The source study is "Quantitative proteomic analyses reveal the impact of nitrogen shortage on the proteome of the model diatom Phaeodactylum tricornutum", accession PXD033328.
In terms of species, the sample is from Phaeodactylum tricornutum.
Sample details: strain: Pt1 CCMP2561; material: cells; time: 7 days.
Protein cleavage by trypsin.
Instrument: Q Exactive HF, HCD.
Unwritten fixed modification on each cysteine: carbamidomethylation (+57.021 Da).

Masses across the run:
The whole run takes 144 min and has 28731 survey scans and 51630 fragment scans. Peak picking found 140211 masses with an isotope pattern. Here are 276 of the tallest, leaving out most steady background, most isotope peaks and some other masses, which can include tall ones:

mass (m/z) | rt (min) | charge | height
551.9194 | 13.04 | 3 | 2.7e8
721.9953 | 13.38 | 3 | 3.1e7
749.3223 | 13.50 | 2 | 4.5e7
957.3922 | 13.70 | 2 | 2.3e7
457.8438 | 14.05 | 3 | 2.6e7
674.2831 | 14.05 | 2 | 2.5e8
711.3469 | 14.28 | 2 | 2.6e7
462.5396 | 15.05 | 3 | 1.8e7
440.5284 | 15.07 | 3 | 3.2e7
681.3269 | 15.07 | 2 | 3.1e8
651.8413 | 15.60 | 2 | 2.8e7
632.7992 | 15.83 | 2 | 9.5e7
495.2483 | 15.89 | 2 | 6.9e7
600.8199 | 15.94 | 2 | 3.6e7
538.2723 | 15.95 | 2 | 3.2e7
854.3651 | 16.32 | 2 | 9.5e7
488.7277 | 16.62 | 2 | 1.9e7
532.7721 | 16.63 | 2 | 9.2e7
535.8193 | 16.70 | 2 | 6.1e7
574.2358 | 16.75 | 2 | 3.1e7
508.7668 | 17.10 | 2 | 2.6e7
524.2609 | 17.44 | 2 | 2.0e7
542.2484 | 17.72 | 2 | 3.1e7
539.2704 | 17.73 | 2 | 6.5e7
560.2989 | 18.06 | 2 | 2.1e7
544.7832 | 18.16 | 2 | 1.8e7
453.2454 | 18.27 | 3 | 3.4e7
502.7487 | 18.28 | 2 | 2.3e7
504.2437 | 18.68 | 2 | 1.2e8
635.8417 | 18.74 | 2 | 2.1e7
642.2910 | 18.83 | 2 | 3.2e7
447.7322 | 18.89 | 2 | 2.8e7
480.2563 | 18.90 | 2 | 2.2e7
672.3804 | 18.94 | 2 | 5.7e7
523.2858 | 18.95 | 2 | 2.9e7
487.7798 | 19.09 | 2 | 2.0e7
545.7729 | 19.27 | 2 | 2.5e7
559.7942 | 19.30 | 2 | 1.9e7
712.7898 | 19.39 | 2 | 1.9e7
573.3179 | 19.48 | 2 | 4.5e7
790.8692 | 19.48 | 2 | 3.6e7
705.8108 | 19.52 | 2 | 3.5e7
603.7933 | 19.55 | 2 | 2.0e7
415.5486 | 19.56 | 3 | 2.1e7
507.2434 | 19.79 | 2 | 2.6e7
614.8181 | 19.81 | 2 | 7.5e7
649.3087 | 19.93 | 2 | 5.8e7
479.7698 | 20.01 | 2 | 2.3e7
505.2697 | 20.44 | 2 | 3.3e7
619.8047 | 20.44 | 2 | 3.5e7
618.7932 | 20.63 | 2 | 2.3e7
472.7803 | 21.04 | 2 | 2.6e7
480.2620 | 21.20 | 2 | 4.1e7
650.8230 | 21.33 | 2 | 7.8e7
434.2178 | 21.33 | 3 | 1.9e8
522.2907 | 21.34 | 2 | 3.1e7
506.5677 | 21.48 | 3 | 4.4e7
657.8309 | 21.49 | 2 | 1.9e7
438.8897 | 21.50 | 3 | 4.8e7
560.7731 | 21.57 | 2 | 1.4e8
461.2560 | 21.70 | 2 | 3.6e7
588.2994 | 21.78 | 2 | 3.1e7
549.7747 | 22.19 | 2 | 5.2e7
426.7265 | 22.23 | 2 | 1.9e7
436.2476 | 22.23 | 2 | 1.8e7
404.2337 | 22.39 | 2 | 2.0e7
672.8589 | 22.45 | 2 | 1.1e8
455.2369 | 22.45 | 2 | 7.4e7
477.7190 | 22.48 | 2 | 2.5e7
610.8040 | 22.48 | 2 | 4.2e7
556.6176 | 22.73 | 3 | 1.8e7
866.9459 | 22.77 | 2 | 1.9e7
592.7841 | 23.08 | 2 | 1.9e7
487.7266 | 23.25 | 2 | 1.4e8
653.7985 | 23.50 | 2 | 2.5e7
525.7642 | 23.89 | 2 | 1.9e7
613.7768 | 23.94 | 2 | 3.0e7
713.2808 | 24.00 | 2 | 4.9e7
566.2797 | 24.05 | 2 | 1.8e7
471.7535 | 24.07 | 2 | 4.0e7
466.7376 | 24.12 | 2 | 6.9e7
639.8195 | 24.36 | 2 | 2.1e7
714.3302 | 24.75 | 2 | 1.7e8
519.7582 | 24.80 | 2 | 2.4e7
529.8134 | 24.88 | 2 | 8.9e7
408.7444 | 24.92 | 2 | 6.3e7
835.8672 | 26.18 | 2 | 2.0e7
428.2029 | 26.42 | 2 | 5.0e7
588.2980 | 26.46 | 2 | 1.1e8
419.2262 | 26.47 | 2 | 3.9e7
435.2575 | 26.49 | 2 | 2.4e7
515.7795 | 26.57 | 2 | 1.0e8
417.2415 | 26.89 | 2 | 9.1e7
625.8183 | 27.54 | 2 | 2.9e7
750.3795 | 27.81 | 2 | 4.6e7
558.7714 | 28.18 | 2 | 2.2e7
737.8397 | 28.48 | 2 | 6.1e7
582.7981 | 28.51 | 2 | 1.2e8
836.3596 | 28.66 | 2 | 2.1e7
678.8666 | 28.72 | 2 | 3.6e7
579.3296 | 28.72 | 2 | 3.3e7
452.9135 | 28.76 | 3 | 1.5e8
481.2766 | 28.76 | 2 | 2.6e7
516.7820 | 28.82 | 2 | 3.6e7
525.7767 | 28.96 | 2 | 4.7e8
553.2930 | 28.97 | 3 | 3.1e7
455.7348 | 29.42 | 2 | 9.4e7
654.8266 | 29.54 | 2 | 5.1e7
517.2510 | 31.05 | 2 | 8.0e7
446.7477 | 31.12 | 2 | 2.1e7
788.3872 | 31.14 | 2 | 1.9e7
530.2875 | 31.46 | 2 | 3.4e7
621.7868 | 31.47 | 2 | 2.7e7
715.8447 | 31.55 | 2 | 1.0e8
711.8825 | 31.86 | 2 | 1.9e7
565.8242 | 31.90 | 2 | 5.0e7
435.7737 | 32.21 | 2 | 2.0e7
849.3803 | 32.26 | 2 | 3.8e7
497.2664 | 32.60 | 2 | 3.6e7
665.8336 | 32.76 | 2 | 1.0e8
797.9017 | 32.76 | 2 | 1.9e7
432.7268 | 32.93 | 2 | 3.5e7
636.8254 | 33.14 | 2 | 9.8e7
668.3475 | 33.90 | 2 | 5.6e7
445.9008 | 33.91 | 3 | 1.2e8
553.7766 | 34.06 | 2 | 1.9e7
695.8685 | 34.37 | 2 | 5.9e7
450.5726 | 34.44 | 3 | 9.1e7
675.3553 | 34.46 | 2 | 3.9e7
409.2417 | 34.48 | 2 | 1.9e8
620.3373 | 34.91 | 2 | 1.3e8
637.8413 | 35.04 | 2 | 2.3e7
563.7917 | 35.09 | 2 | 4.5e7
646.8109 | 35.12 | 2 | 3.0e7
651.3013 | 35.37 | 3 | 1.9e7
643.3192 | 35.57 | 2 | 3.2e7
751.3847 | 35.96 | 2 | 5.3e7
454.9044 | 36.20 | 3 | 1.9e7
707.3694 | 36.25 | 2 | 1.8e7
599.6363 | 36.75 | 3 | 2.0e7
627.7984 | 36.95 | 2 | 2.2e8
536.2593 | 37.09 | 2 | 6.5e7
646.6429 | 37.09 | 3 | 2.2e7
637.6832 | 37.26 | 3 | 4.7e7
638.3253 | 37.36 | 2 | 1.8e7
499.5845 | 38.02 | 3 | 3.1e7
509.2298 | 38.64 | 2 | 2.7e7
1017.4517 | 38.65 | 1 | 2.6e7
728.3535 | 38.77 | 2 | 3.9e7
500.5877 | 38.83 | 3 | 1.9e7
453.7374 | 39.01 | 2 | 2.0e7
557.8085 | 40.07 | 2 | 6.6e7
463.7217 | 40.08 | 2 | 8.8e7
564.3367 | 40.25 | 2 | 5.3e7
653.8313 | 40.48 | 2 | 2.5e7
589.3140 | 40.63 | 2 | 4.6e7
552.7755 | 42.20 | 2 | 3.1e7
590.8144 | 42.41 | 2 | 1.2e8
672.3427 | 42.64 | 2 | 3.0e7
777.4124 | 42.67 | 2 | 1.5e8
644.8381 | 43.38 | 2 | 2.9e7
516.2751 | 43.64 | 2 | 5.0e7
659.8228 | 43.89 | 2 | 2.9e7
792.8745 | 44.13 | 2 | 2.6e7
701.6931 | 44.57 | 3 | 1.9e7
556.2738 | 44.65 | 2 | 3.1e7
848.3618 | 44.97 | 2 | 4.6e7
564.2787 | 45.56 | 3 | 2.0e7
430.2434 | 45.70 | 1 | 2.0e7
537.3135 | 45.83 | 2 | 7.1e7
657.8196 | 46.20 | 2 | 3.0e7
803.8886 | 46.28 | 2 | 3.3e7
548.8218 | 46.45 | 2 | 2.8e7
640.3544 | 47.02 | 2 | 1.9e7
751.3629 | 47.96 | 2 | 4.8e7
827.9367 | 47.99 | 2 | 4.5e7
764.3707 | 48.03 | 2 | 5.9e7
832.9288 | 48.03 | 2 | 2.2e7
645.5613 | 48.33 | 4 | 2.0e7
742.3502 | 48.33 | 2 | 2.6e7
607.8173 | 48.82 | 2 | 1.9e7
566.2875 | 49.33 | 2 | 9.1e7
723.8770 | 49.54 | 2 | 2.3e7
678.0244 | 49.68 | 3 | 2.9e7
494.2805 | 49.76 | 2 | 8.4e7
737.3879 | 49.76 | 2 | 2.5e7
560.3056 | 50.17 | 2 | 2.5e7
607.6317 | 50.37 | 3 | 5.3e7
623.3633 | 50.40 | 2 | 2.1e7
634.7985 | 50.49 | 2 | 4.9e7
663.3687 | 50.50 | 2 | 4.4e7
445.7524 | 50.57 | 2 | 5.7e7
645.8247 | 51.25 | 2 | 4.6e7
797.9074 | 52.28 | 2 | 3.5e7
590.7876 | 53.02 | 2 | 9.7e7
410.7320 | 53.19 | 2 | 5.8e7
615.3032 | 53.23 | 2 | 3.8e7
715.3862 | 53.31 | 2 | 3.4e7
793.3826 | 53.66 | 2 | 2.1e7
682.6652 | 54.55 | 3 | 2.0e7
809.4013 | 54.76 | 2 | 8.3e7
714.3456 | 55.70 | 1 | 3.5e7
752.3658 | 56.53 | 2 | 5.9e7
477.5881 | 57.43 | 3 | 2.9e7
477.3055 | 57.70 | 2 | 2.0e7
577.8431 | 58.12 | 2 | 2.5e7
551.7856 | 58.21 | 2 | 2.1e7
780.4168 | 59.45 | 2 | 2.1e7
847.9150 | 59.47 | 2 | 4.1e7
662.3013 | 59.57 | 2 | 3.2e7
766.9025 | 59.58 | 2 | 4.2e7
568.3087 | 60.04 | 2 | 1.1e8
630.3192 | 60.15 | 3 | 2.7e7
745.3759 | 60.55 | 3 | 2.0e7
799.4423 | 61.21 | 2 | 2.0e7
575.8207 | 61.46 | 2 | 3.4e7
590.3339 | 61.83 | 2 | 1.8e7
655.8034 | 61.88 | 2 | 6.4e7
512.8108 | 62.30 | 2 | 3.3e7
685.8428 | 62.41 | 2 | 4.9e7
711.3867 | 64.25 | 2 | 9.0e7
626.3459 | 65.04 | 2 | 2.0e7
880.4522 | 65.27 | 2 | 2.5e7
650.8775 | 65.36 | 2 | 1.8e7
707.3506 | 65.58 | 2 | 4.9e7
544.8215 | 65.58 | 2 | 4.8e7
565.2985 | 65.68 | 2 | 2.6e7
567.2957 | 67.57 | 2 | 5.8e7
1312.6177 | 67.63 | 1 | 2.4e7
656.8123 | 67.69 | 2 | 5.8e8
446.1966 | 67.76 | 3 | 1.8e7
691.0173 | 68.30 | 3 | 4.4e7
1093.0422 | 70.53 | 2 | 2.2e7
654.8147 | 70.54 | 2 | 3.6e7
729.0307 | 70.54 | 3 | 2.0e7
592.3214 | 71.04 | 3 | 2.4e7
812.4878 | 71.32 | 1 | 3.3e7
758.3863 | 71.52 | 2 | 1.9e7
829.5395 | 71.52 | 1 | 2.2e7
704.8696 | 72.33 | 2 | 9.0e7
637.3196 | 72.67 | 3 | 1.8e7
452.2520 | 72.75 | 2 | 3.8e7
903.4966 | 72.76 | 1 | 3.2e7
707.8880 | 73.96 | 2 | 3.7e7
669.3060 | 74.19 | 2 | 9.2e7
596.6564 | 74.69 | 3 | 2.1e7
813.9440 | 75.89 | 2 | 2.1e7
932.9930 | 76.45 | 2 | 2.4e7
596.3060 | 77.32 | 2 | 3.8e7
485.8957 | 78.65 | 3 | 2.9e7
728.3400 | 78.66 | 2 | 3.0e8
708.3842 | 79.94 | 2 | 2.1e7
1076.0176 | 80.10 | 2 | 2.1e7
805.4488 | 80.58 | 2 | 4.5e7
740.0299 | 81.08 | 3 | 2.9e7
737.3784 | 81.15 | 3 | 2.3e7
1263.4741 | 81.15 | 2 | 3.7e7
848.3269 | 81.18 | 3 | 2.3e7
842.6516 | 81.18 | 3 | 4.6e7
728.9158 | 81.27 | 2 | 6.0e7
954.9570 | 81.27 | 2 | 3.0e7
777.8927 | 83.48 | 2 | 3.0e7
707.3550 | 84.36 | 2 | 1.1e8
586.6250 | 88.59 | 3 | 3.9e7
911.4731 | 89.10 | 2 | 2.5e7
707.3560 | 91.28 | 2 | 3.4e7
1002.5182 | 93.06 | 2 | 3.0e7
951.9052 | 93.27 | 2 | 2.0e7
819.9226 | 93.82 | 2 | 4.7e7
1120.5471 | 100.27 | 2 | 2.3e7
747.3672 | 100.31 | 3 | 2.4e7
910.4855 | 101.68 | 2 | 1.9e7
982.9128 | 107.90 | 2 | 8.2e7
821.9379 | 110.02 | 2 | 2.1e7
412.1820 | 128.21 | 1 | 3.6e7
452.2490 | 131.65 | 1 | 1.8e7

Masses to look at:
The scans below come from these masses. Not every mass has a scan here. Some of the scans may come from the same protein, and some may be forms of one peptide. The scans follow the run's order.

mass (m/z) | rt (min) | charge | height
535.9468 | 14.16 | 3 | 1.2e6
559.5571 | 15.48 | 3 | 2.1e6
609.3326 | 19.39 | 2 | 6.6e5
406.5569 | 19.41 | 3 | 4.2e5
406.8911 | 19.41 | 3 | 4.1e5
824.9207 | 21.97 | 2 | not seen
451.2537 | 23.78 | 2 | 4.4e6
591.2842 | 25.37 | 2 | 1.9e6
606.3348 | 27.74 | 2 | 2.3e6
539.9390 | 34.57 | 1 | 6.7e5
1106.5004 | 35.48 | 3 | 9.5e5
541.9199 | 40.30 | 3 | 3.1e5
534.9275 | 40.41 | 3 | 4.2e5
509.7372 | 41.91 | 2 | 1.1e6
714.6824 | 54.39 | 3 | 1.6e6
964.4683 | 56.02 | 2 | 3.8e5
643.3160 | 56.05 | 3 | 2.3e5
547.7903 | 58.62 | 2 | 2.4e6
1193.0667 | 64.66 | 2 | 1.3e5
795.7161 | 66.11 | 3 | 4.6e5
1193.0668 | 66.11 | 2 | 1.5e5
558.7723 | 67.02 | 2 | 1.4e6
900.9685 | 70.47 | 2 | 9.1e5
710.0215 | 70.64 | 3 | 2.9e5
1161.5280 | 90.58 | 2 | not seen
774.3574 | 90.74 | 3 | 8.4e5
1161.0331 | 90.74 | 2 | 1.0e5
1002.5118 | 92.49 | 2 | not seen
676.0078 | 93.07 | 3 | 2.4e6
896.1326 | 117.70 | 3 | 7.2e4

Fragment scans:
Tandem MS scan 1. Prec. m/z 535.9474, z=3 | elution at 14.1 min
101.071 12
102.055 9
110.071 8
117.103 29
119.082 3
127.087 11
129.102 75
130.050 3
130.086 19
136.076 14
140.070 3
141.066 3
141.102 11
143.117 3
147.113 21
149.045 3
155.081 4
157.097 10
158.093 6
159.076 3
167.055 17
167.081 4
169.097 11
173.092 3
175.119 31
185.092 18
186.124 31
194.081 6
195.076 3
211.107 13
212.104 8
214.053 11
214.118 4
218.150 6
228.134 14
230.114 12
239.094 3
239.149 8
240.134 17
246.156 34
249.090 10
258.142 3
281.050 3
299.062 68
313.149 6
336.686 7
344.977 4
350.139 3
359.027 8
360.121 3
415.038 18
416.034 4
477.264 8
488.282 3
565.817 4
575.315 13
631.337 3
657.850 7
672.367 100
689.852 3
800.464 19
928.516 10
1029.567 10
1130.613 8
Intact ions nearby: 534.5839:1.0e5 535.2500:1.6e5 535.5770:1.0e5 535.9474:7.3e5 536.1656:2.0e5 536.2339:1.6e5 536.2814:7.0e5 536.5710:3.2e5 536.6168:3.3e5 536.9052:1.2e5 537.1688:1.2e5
Top hit: VQTM(ox)TTQKPSLEAR [99%]
Explained peaks:
- 175.119: y1
- 246.156: y2
- 488.282: y4
- 575.315: y5
- 672.367: y6
- 336.686: y6^2+
- 800.464: y7
- 928.516: y8
- 1029.567: y9
- 1130.613: y10
- 565.817: y10^2+
- 689.852: y12^2+
- 228.134: b2
- 158.093: y1-17
- 657.850: y12-64^2+
- 211.107: b2-17
- 350.139: internal TM(ox)T
- 101.071: imm(Q)
- 102.055: imm(E)

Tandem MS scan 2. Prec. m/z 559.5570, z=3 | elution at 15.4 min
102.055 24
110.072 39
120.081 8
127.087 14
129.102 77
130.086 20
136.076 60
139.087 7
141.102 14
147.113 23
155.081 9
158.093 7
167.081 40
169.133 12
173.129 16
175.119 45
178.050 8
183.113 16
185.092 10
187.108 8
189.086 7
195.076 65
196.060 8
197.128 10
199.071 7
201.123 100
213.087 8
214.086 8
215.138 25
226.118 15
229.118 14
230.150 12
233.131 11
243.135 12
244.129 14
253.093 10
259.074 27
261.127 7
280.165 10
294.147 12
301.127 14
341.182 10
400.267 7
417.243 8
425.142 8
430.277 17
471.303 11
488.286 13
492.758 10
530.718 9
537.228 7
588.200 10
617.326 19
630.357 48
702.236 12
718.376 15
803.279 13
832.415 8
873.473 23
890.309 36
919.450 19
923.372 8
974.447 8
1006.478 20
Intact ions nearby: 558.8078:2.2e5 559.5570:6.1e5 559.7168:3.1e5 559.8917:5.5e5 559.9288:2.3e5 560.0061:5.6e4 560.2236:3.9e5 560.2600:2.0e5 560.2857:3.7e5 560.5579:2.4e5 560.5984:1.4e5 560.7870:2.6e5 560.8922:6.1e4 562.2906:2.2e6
Top hit: EM(ox)LYHDGDYNEM(ox)K [50%]
Explained peaks:
- 147.113: y1
- 294.147: y2
- 537.228: y4
- 129.102: y1-18
- 130.086: y1-17
- 230.150: y2-64
- 923.372: y8-64
- 213.087: b2-64
- 259.074: b2-18
- 102.055: a1
- 110.072: imm(H)
- 136.076: imm(Y)
Likely interfering peptide: LSSNTEAIER, charge 2, m/z 560.29; its peaks: y1 175.119, b2 201.123, y3 417.243, y4 488.286, y5 617.326, y6 718.376, y7 832.415, y8 919.450, y9 1006.478

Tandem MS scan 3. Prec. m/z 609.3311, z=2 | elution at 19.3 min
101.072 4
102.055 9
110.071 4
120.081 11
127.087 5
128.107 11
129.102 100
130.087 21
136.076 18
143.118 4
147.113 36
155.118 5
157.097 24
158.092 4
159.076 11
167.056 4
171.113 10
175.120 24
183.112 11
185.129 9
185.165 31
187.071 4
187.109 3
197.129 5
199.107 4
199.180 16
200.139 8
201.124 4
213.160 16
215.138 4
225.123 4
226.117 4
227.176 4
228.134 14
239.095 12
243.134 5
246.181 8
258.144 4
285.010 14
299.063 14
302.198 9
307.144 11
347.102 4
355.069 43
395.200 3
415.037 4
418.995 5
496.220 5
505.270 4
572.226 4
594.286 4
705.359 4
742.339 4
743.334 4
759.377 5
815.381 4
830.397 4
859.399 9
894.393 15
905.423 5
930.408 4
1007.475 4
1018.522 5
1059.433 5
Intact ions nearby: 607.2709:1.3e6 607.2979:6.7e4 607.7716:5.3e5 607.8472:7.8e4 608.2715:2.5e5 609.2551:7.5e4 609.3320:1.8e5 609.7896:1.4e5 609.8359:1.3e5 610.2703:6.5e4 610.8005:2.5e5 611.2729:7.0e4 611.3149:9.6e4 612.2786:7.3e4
Top hit: KALEADCAIVK [99%]
Explained peaks:
- 147.113: y1
- 246.181: y2
- 705.359: y6
- 1018.522: y9
- 200.139: b2
- 859.399: b8
- 129.102: y1-18
- 130.087: y1-17
- 759.377: y7-17
- 183.112: b2-17
- 102.055: imm(E)

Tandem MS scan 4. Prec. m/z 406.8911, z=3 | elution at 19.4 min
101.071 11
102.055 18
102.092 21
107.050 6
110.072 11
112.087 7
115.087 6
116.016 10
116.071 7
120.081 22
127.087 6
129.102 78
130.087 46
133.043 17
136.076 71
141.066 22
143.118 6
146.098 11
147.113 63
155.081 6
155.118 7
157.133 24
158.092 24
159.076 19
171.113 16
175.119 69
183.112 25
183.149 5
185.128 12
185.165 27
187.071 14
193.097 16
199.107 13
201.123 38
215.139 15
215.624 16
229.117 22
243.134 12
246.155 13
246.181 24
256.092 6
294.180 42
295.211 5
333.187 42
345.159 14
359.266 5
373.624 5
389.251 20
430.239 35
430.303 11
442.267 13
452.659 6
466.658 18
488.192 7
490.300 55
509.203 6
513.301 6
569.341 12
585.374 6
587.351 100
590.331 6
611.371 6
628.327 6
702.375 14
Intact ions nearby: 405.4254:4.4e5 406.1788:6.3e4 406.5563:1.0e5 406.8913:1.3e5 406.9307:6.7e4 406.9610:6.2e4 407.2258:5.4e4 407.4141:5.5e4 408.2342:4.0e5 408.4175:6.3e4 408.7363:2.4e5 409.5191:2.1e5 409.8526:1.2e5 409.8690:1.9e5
Top hit: KALEADCAIVK at M+1 [99%]
Explained peaks:
- 147.113: y1
- 246.181: y2
- 359.266: y3
- 430.303: y4
- 590.331: y5
- 442.267: b4
- 513.301: b5
- 628.327: b6
- 129.102: y1-18
- 130.087: y1-17
- 183.112: b2-17
- 295.211: b3-18
- 102.055: imm(E)
- 133.043: imm(C(cam))

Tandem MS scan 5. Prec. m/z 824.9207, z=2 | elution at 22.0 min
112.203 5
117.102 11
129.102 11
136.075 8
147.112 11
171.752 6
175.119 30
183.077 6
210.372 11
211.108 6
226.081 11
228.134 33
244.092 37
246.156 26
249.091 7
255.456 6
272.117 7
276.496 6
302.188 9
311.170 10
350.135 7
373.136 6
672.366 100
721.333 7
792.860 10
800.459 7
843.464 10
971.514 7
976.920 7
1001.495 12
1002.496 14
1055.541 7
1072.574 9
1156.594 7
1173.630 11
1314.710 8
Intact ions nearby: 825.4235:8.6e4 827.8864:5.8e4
Relative to scan 1, the neutral mass is about 43.01 Da heavier. The peaks in common include scan 1's b2, y1, y2 and y6. Moved by the same mass: that scan's y7 to 843.464, y8 to 971.514, y9 to 1072.574, y10 to 1173.630.
Top hit: VQTM(ox)TTQK(carb)PSLEAR [85%]
Explained peaks:
- 175.119: y1
- 246.156: y2
- 672.366: y6
- 843.464: y7
- 971.514: y8
- 1072.574: y9
- 1173.630: y10
- 228.134: b2
- 1055.541: y9-17
- 1156.594: y10-17
- 211.108: b2-17
- 311.170: b3-18
- 249.091: internal TM(ox)

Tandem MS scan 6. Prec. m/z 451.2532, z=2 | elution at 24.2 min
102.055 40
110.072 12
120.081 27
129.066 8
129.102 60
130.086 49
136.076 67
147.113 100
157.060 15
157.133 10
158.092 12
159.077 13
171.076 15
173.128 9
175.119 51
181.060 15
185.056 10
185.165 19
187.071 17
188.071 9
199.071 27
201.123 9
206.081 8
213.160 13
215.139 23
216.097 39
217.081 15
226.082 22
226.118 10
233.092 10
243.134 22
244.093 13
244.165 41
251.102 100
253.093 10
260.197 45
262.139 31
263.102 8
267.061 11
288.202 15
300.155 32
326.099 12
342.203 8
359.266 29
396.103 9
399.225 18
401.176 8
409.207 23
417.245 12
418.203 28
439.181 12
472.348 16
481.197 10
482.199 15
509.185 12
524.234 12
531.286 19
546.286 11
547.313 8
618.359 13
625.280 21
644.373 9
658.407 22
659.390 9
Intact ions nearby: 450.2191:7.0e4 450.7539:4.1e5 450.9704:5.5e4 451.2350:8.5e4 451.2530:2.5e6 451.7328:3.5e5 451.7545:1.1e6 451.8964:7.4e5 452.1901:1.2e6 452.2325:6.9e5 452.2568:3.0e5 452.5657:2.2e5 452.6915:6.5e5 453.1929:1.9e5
Top hit: NEGEIVLK [75%]
Explained peaks:
- 147.113: y1
- 260.197: y2
- 359.266: y3
- 472.348: y4
- 658.407: y6
- 244.093: b2
- 129.102: y1-18
- 130.086: y1-17
- 226.082: b2-18
- 625.280: b6-17
- 216.097: a2
- 300.155: internal GEI
- 342.203: internal EIV
- 399.225: internal GEIV
- 102.055: imm(E)

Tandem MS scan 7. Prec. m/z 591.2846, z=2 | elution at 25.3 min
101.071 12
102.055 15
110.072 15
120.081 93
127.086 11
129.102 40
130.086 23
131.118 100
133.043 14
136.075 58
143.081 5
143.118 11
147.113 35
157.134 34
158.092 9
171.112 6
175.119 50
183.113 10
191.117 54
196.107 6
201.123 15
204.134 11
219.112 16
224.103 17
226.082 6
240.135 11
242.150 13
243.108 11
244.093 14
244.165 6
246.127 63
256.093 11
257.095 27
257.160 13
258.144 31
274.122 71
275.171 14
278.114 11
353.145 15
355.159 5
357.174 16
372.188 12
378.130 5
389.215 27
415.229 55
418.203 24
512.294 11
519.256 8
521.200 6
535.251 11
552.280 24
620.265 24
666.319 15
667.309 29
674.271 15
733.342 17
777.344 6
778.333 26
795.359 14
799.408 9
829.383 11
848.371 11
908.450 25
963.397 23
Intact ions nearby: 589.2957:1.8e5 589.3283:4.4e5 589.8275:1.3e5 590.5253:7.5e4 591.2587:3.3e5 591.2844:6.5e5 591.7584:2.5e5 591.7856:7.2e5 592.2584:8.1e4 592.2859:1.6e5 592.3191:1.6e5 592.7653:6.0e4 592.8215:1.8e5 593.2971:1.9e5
Top hit: LCIQDYNQK [99%]
Explained peaks:
- 147.113: y1
- 275.171: y2
- 389.215: y3
- 552.280: y4
- 667.309: y5
- 795.359: y6
- 908.450: y7
- 274.122: b2
- 129.102: y1-18
- 130.086: y1-17
- 257.160: y2-18
- 258.144: y2-17
- 372.188: y3-17
- 535.251: y4-17
- 778.333: y6-17
- 246.127: a2
- 521.200: internal QDYN
- 101.071: imm(Q)
- 133.043: imm(C(cam))
- 136.075: imm(Y)

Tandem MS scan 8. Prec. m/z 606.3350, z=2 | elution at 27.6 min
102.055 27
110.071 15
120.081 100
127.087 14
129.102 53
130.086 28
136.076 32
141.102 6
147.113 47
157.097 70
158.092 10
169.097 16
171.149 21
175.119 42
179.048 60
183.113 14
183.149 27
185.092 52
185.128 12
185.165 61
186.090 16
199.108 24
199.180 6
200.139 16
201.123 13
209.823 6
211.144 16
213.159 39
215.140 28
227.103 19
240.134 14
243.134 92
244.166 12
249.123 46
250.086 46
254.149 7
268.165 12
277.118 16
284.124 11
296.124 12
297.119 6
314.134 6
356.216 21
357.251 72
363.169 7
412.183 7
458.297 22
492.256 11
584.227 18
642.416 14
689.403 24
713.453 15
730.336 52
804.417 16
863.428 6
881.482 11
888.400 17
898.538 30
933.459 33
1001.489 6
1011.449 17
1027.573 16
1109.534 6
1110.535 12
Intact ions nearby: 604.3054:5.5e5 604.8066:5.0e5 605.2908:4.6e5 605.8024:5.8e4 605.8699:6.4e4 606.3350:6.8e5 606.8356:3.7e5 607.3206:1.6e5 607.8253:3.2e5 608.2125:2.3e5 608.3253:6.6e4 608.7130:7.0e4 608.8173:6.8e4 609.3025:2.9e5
Top hit: SPEGQAALTPIK [99%]
Explained peaks:
- 147.113: y1
- 357.251: y3
- 458.297: y4
- 642.416: y6
- 713.453: y7
- 898.538: y9
- 1027.573: y10
- 185.092: b2
- 314.134: b3
- 129.102: y1-18
- 130.086: y1-17
- 296.124: b3-18
- 157.097: a2
- 284.124: internal PEG
- 412.183: internal PEGQ
- 102.055: imm(E)

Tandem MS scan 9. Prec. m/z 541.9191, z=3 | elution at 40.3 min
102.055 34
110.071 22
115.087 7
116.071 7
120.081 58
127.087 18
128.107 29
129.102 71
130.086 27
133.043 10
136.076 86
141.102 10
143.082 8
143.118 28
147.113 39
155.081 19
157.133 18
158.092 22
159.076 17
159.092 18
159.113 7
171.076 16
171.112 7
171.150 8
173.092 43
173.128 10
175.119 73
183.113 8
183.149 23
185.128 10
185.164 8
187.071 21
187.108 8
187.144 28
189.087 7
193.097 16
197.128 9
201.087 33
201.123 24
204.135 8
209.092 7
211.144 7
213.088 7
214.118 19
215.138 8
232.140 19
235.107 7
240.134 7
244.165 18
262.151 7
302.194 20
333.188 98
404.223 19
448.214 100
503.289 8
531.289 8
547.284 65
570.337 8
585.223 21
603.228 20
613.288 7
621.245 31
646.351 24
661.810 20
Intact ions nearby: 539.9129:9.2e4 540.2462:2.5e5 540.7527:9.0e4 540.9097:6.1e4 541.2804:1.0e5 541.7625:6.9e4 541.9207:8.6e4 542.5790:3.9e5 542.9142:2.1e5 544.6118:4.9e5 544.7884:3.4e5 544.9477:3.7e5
Top hit: AETPLEEGEVVDASR + a sodium ion in place of a proton (+21.982 Da) (site open) [90%]
Explained peaks:
- 175.119: y1
- 262.151: y2
- 333.188: y3
- 448.214: y4
- 547.284: y5
- 646.351: y6
- 613.288: y11^2+
- 661.810: y12^2+
- 201.087: b2
- 158.092: y1-17
- 173.092: a2
- 102.055: imm(E)

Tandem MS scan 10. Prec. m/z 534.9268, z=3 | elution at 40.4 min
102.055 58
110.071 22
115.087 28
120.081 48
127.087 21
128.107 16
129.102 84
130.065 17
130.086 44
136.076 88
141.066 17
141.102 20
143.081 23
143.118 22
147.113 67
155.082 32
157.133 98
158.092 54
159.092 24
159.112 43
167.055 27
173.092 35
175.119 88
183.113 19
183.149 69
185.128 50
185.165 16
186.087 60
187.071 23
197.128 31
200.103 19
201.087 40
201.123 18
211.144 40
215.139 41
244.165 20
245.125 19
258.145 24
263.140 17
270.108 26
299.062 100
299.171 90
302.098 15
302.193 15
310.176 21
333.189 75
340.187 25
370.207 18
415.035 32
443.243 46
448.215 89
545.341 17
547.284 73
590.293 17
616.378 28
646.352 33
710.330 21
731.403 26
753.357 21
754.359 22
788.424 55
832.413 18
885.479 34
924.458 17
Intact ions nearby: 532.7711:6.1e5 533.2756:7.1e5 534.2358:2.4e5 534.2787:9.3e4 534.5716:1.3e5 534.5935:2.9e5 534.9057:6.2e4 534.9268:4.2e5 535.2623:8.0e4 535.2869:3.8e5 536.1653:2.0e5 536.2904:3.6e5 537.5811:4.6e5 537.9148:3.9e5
Top hit: AETPLEEGEVVDASR at M+1 [99%]
Explained peaks:
- 175.119: y1
- 333.189: y3
- 448.215: y4
- 547.284: y5
- 646.352: y6
- 832.413: y8
- 201.087: b2
- 158.092: y1-17
- 245.125: y2-17
- 173.092: a2
- 340.187: internal PLE
- 102.055: imm(E)

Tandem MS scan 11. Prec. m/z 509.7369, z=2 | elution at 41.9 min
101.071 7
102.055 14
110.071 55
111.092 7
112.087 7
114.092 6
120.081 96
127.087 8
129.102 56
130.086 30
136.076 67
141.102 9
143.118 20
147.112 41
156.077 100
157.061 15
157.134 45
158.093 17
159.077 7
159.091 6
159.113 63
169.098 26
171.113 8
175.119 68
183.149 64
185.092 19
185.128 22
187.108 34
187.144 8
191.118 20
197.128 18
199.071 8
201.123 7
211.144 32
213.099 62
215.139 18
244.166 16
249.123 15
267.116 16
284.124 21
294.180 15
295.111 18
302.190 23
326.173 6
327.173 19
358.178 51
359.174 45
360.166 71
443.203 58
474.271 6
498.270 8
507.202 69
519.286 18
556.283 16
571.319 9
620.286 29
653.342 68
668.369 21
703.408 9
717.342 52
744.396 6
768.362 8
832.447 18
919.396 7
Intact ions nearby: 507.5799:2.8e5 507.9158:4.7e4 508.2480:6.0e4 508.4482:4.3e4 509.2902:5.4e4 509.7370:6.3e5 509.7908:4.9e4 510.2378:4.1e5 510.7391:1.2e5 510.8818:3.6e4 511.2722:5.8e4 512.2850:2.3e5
Top hit: VSDPIM(ox)FGH [99%]
Explained peaks:
- 156.077: y1
- 213.099: y2
- 360.166: y3
- 507.202: y4
- 620.286: y5
- 717.342: y6
- 359.174: y6^2+
- 919.396: y8
- 187.108: b2
- 443.203: y4-64
- 653.342: y6-64
- 327.173: y6-64^2+
- 169.098: b2-18
- 284.124: b3-18
- 159.113: a2
- 183.149: internal PI-28
- 211.144: internal PI
- 267.116: internal M(ox)F-28
- 295.111: internal M(ox)F
- 326.173: internal DPI
- 358.178: internal PIM(ox)
- 110.071: imm(H)
- 120.081: imm(F)

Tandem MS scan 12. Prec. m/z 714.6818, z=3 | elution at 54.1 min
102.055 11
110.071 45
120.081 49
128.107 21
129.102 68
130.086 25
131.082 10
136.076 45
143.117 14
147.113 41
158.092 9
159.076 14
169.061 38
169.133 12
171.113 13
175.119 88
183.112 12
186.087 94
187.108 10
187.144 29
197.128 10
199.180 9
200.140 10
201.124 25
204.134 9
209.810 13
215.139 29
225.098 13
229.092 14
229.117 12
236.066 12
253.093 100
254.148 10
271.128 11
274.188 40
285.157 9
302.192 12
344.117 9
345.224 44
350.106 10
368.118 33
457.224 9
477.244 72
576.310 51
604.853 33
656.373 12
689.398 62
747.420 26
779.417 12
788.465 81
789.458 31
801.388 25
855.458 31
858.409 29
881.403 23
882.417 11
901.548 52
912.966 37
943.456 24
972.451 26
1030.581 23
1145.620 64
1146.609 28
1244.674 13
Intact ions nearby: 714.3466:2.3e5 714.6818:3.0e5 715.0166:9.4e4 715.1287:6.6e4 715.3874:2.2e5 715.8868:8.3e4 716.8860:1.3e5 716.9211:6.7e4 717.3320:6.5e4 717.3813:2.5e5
Top hit: DHDTDGLDISIM(ox)RPVDAVR at M+1 [90%]
Explained peaks:
- 175.119: y1
- 274.188: y2
- 345.224: y3
- 656.373: y6
- 779.417: y14^2+
- 253.093: b2
- 368.118: b3
- 158.092: y1-17
- 747.420: y14-64^2+
- 350.106: b3-18
- 225.098: a2
- 110.071: imm(H)

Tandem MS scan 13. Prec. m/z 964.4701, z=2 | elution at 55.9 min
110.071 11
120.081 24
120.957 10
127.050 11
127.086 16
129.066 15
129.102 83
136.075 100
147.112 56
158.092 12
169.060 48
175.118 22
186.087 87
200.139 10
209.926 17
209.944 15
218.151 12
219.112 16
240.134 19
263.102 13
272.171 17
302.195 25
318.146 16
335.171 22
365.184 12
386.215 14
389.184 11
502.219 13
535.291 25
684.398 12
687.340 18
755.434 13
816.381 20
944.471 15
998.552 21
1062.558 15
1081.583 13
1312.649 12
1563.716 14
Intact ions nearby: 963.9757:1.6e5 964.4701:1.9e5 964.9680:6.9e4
Top hit: GQFDVATM(ox)GSVANVGLM(ox)AK [90%]
Explained peaks:
- 147.112: y1
- 218.151: y2
- 365.184: y3
- 535.291: y5
- 1062.558: y11
- 186.087: b2
- 129.102: y1-18
- 200.139: y2-18
- 684.398: y7-64
- 755.434: y8-64
- 169.060: b2-17
- 158.092: a2
- 318.146: internal GLM(ox)
- 389.184: internal GLM(ox)A
- 120.081: imm(F)

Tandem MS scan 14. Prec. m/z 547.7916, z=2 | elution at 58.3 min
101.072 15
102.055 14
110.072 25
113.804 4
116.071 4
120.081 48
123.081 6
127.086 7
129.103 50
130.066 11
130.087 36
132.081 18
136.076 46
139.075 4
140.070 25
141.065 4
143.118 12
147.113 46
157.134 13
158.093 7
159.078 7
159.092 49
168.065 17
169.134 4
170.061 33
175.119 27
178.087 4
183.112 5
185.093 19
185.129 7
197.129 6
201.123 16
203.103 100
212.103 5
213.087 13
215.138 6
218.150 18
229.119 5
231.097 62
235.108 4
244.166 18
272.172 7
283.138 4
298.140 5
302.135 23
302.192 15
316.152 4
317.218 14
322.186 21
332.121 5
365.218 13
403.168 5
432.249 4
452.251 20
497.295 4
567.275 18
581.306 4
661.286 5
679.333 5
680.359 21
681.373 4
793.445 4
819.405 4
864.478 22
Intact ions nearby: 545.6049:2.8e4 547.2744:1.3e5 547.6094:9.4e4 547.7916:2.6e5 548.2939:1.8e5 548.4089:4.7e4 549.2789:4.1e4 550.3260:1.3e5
Top hit: TEALLDSFAK [99%]
Explained peaks:
- 147.113: y1
- 218.150: y2
- 365.218: y3
- 452.251: y4
- 567.275: y5
- 680.359: y6
- 793.445: y7
- 864.478: y8
- 231.097: b2
- 302.135: b3
- 129.103: y1-18
- 130.087: y1-17
- 201.123: y2-17
- 213.087: b2-18
- 203.103: a2
- 157.134: internal AL-28
- 185.129: internal AL
- 229.119: internal LD
- 235.108: internal SF
- 298.140: internal LDS-18
- 316.152: internal LDS
- 102.055: imm(E)
- 120.081: imm(F)

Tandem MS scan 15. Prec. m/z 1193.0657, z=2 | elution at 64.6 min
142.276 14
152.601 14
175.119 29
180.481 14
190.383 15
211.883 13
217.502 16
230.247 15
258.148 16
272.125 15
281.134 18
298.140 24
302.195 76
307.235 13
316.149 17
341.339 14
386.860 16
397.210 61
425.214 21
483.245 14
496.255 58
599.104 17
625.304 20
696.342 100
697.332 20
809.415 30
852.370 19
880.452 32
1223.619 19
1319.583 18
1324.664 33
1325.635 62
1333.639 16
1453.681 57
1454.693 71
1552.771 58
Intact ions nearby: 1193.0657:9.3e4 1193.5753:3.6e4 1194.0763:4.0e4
Top hit: EVSVAEAM(ox)VETSQQAIAEASYR [99%]
Explained peaks:
- 175.119: y1
- 425.214: y3
- 496.255: y4
- 625.304: y5
- 696.342: y6
- 809.415: y7
- 880.452: y8
- 1223.619: y11
- 1324.664: y12
- 1453.681: y13
- 1552.771: y14
- 316.149: b3
- 298.140: b3-18
- 397.210: b4-18
- 258.148: internal SVA
- 272.125: internal AEA
- 1454.693: y13 isotope

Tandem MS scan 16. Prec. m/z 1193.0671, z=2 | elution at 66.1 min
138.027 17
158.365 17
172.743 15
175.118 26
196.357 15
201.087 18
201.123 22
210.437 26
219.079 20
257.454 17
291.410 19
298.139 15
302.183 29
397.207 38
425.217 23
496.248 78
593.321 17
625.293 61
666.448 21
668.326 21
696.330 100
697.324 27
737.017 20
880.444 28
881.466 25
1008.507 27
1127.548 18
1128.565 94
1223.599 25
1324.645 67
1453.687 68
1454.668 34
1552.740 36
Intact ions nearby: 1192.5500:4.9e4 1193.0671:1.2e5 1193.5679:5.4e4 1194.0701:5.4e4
Same precursor as scan 15. The peaks in common include that scan's y4, y5, y6, y8, y11, y12, y13 and y14.
Top hit: EVSVAEAM(ox)VETSQQAIAEASYR [99%]
Explained peaks:
- 175.118: y1
- 425.217: y3
- 496.248: y4
- 625.293: y5
- 696.330: y6
- 880.444: y8
- 1008.507: y9
- 1223.599: y11
- 1324.645: y12
- 1453.687: y13
- 1552.740: y14
- 298.139: b3-18
- 397.207: b4-18
- 668.326: b7-18
- 201.123: a2
- 201.087: internal AE
- 219.079: internal AM(ox)

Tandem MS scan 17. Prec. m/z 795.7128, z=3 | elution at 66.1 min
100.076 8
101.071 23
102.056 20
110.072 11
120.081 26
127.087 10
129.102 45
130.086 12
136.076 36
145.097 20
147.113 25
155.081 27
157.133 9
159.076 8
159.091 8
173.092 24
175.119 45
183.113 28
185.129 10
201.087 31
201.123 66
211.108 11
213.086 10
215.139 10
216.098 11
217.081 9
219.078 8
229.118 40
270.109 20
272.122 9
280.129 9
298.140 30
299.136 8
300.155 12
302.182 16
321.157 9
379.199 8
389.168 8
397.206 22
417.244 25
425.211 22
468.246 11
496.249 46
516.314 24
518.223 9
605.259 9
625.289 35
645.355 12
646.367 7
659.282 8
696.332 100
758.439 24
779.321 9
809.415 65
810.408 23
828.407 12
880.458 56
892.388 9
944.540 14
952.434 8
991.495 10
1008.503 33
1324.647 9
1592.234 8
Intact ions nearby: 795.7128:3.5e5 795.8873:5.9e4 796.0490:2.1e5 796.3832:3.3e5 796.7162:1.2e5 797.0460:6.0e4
Same neutral mass as scan 15, in a different charge state. The peaks in common include scan 15's y1, y3, y4, y5, y6, y7, y8 and y12.
Top hit: EVSVAEAM(ox)VETSQQAIAEASYR [90%]
Explained peaks:
- 175.119: y1
- 425.211: y3
- 496.249: y4
- 625.289: y5
- 696.332: y6
- 809.415: y7
- 880.458: y8
- 1008.503: y9
- 1324.647: y12
- 229.118: b2
- 321.157: y2-17
- 991.495: y9-17
- 211.108: b2-18
- 298.140: b3-18
- 397.206: b4-18
- 468.246: b5-18
- 102.056: a1
- 201.123: a2
- 157.133: internal AI-28
- 159.076: internal AS
- 173.092: internal AE-28
- 185.129: internal AI
- 201.087: internal AE
- 216.098: internal SQ
- 219.078: internal AM(ox)
- 272.122: internal AEA
- 300.155: internal VAE
- 101.071: imm(Q)
- 136.076: imm(Y)

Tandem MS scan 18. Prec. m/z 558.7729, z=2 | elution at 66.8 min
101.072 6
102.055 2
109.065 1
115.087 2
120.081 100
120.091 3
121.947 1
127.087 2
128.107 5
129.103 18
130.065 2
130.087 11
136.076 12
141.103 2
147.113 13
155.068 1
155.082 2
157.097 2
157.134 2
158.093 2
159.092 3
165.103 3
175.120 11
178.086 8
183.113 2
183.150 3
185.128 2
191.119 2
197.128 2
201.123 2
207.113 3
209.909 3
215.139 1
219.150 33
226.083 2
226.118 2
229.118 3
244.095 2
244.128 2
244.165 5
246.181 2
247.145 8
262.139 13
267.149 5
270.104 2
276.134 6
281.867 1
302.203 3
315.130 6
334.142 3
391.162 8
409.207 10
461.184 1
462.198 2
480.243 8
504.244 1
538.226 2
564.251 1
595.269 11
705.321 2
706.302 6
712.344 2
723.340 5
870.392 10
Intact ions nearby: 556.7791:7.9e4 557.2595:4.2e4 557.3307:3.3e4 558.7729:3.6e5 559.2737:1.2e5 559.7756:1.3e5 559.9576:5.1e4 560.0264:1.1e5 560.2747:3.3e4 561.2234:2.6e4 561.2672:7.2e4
Top hit: VFFQDAFDK [99%]
Explained peaks:
- 147.113: y1
- 262.139: y2
- 409.207: y3
- 480.243: y4
- 595.269: y5
- 723.340: y6
- 870.392: y7
- 247.145: b2
- 129.103: y1-18
- 130.087: y1-17
- 244.128: y2-18
- 705.321: y6-18
- 706.302: y6-17
- 219.150: a2
- 276.134: internal FQ
- 315.130: internal QDA
- 334.142: internal DAF
- 391.162: internal FQD
- 462.198: internal FQDA
- 538.226: internal FFQD
- 101.072: imm(Q)
- 120.081: imm(F)

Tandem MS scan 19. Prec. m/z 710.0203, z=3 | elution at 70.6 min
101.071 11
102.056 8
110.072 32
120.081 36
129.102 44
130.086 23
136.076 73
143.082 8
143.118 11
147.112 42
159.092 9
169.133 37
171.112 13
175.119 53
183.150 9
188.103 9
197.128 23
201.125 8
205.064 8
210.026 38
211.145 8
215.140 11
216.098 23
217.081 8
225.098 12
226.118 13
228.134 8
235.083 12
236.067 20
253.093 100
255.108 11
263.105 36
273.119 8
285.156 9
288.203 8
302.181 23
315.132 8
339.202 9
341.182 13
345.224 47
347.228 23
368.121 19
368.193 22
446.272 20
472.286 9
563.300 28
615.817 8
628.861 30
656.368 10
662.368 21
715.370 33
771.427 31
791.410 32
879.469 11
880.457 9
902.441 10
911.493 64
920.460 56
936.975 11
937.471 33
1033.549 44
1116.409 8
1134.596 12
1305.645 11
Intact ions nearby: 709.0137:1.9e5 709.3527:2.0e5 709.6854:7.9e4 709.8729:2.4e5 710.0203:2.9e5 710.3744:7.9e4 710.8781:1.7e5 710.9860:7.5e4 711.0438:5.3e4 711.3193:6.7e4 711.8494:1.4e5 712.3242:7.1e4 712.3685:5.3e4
Top hit: DHDTDGLDISIMRPVDAVR at M+3 [90%]
Explained peaks:
- 175.119: y1
- 345.224: y3
- 656.368: y6
- 628.861: y11^2+
- 771.427: y14^2+
- 879.469: y16^2+
- 936.975: y17^2+
- 253.093: b2
- 368.121: b3
- 235.083: b4^2+
- 225.098: a2
- 110.072: imm(H)
- 937.471: y17^2+ isotope

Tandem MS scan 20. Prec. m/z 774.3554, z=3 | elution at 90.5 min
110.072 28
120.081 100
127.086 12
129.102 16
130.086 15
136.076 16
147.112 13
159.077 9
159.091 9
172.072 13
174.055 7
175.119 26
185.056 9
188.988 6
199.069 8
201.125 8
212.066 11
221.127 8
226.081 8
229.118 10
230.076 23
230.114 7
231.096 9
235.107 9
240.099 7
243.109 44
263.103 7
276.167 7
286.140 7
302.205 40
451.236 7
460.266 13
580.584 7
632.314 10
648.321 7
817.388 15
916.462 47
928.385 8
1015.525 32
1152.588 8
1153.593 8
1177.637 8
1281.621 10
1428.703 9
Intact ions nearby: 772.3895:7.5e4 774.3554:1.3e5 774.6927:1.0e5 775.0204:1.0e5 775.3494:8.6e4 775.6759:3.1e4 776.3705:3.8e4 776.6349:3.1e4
Top hit: DNNTGEVYFEHVVNAGDVWR [99%]
Explained peaks:
- 175.119: y1
- 460.266: y3
- 632.314: y5
- 817.388: y7
- 916.462: y8
- 1015.525: y9
- 1152.588: y10
- 1281.621: y11
- 1428.703: y12
- 230.076: b2
- 212.066: b2-18
- 159.077: internal TG
- 201.125: internal EV-28
- 229.118: internal EV
- 243.109: internal NAG
- 286.140: internal GEV
- 110.072: imm(H)
- 120.081: imm(F)
- 136.076: imm(Y)
- 159.091: imm(W)
- 1153.593: y10 isotope

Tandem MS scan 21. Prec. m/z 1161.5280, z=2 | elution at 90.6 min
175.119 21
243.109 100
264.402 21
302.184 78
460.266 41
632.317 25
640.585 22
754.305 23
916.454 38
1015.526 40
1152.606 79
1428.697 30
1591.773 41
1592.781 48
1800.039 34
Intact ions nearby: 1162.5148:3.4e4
Top hit: DN(deam)NTGEVYFEHVVNAGDVWR [35%]; alternatively DNNTGEVYFEHVVNAGDVWR at M+1 [30%]; alternatively DNN(deam)TGEVYFEHVVNAGDVWR [20%]
The extra dalton could be deamidation or an isotope peak.
Explained peaks, assuming the first:
- 175.119: y1
- 460.266: y3
- 632.317: y5
- 916.454: y8
- 1015.526: y9
- 1152.606: y10
- 1428.697: y12
- 1591.773: y13
- 243.109: internal NAG
- 1592.781: y13 isotope

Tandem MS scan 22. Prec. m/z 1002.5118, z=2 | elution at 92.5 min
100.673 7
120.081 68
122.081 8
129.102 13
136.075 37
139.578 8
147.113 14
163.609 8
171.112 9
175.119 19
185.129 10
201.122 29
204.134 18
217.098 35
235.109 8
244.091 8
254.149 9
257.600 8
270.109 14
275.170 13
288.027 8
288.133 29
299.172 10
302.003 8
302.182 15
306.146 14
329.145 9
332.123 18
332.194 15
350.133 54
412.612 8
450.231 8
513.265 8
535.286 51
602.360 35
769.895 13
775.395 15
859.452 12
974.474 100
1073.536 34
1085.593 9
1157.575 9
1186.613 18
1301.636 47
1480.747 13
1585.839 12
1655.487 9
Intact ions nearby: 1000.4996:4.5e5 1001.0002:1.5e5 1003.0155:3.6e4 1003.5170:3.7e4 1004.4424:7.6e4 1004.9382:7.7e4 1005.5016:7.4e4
Top hit: FSALANVDIVPCDISVAGR [90%]
Explained peaks:
- 175.119: y1
- 602.360: y6
- 974.474: y9
- 1073.536: y10
- 1186.613: y11
- 1301.636: y12
- 235.109: b2
- 306.146: b3
- 217.098: b2-18
- 288.133: b3-18
- 171.112: internal VA
- 185.129: internal AL
- 201.122: internal IS
- 299.172: internal LAN
- 329.145: internal NVD
- 120.081: imm(F)

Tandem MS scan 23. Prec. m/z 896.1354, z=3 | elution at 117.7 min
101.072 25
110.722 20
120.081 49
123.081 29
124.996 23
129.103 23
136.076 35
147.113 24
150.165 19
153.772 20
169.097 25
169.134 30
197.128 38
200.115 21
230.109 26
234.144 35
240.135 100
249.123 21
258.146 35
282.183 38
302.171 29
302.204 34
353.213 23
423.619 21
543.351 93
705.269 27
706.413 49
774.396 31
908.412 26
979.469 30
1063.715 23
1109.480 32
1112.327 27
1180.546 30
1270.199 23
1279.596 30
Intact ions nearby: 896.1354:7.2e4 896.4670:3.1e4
Top hit: GSILYTETDEAPALATFSLYPVISK [90%]
Explained peaks:
- 147.113: y1
- 234.144: y2
- 543.351: y5
- 706.413: y6
- 258.146: b3
- 1109.480: b10
- 1180.546: b11
- 129.103: y1-18
- 240.135: b3-18
- 353.213: b4-18
- 169.097: internal AP
- 169.134: internal PV-28
- 197.128: internal PV
- 249.123: internal TF
- 282.183: internal PAL
- 120.081: imm(F)
- 136.076: imm(Y)

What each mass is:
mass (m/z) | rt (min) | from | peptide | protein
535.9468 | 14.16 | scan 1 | VQTM(ox)TTQKPSLEAR | Rubredoxin-like domain-containing protein (B7GE71)
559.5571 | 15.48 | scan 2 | EM(ox)LYHDGDYNEM(ox)K (uncertain) | Rubredoxin-like domain-containing protein (B7GE71), if the peptide is right
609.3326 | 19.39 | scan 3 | KALEADCAIVK | Isocitrate dehydrogenase (NADP(+)) (B7FVA8)
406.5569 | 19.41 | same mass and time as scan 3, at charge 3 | KALEADCAIVK | Isocitrate dehydrogenase (NADP(+)) (B7FVA8)
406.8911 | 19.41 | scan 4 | KALEADCAIVK at M+1 | Isocitrate dehydrogenase (NADP(+)) (B7FVA8)
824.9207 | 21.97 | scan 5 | VQTM(ox)TTQK(carb)PSLEAR | Rubredoxin-like domain-containing protein (B7GE71)
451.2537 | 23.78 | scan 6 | NEGEIVLK (uncertain) | Isocitrate dehydrogenase (NADP(+)) (B7FVA8), if the peptide is right
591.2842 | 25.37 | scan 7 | LCIQDYNQK | Rubredoxin-like domain-containing protein (B7GE71)
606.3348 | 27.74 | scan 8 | SPEGQAALTPIK | Rubredoxin-like domain-containing protein (B7GE71)
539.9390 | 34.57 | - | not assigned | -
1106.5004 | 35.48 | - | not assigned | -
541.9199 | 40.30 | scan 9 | AETPLEEGEVVDASR and a sodium ion in place of a proton (+21.982 Da), position not fixed by the fragments | Isocitrate dehydrogenase (NADP(+)) (B7FVA8)
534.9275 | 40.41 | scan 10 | AETPLEEGEVVDASR at M+1 | Isocitrate dehydrogenase (NADP(+)) (B7FVA8)
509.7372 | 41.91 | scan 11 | VSDPIM(ox)FGH | Isocitrate dehydrogenase (NADP(+)) (B7FVA8)
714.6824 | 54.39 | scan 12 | DHDTDGLDISIM(ox)RPVDAVR at M+1 | Isocitrate dehydrogenase (NADP(+)) (B7FVA8)
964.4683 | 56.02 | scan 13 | GQFDVATM(ox)GSVANVGLM(ox)AK | Isocitrate dehydrogenase (NADP(+)) (B7FVA8)
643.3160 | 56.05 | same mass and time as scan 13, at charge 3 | GQFDVATM(ox)GSVANVGLM(ox)AK | Isocitrate dehydrogenase (NADP(+)) (B7FVA8)
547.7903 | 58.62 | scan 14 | TEALLDSFAK | Rubredoxin-like domain-containing protein (B7GE71)
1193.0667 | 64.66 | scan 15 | EVSVAEAM(ox)VETSQQAIAEASYR | Rubredoxin-like domain-containing protein (B7GE71)
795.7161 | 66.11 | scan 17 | EVSVAEAM(ox)VETSQQAIAEASYR | Rubredoxin-like domain-containing protein (B7GE71)
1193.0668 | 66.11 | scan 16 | EVSVAEAM(ox)VETSQQAIAEASYR | Rubredoxin-like domain-containing protein (B7GE71)
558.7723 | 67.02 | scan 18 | VFFQDAFDK | Isocitrate dehydrogenase (NADP(+)) (B7FVA8)
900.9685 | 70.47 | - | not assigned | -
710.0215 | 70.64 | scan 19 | DHDTDGLDISIMRPVDAVR at M+3 | Isocitrate dehydrogenase (NADP(+)) (B7FVA8)
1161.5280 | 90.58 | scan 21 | DN(deam)NTGEVYFEHVVNAGDVWR (uncertain) | Isocitrate dehydrogenase (NADP(+)) (B7FVA8)
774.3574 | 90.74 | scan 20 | DNNTGEVYFEHVVNAGDVWR | Isocitrate dehydrogenase (NADP(+)) (B7FVA8)
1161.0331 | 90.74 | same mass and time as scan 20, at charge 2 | DNNTGEVYFEHVVNAGDVWR | Isocitrate dehydrogenase (NADP(+)) (B7FVA8)
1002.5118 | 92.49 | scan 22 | FSALANVDIVPCDISVAGR | Isocitrate dehydrogenase (NADP(+)) (B7FVA8)
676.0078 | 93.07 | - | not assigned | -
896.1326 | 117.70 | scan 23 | GSILYTETDEAPALATFSLYPVISK | Isocitrate dehydrogenase (NADP(+)) (B7FVA8)

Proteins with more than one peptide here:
- Scans 1, 5, 7, 8, 14, 15, 16 and 17: 5 peptides of Rubredoxin-like domain-containing protein (PHATRDRAFT_50464, B7GE71). These scans cover residues 149-162, 201-210, 224-232, 311-322 and 331-352 of its 486 residues. Scan 2 may belong here too.
- Scans 3, 4, 9, 10, 11, 12, 13, 18, 19, 20, 21, 22 and 23: 9 peptides of Isocitrate dehydrogenase (NADP(+)) (PHATRDRAFT_45017, B7FVA8). These scans cover residues 74-117, 142-152, 282-296, 331-339, 343-351, 468-486, 510-529 and 580-598 of its 811 residues. Scan 6 may belong here too.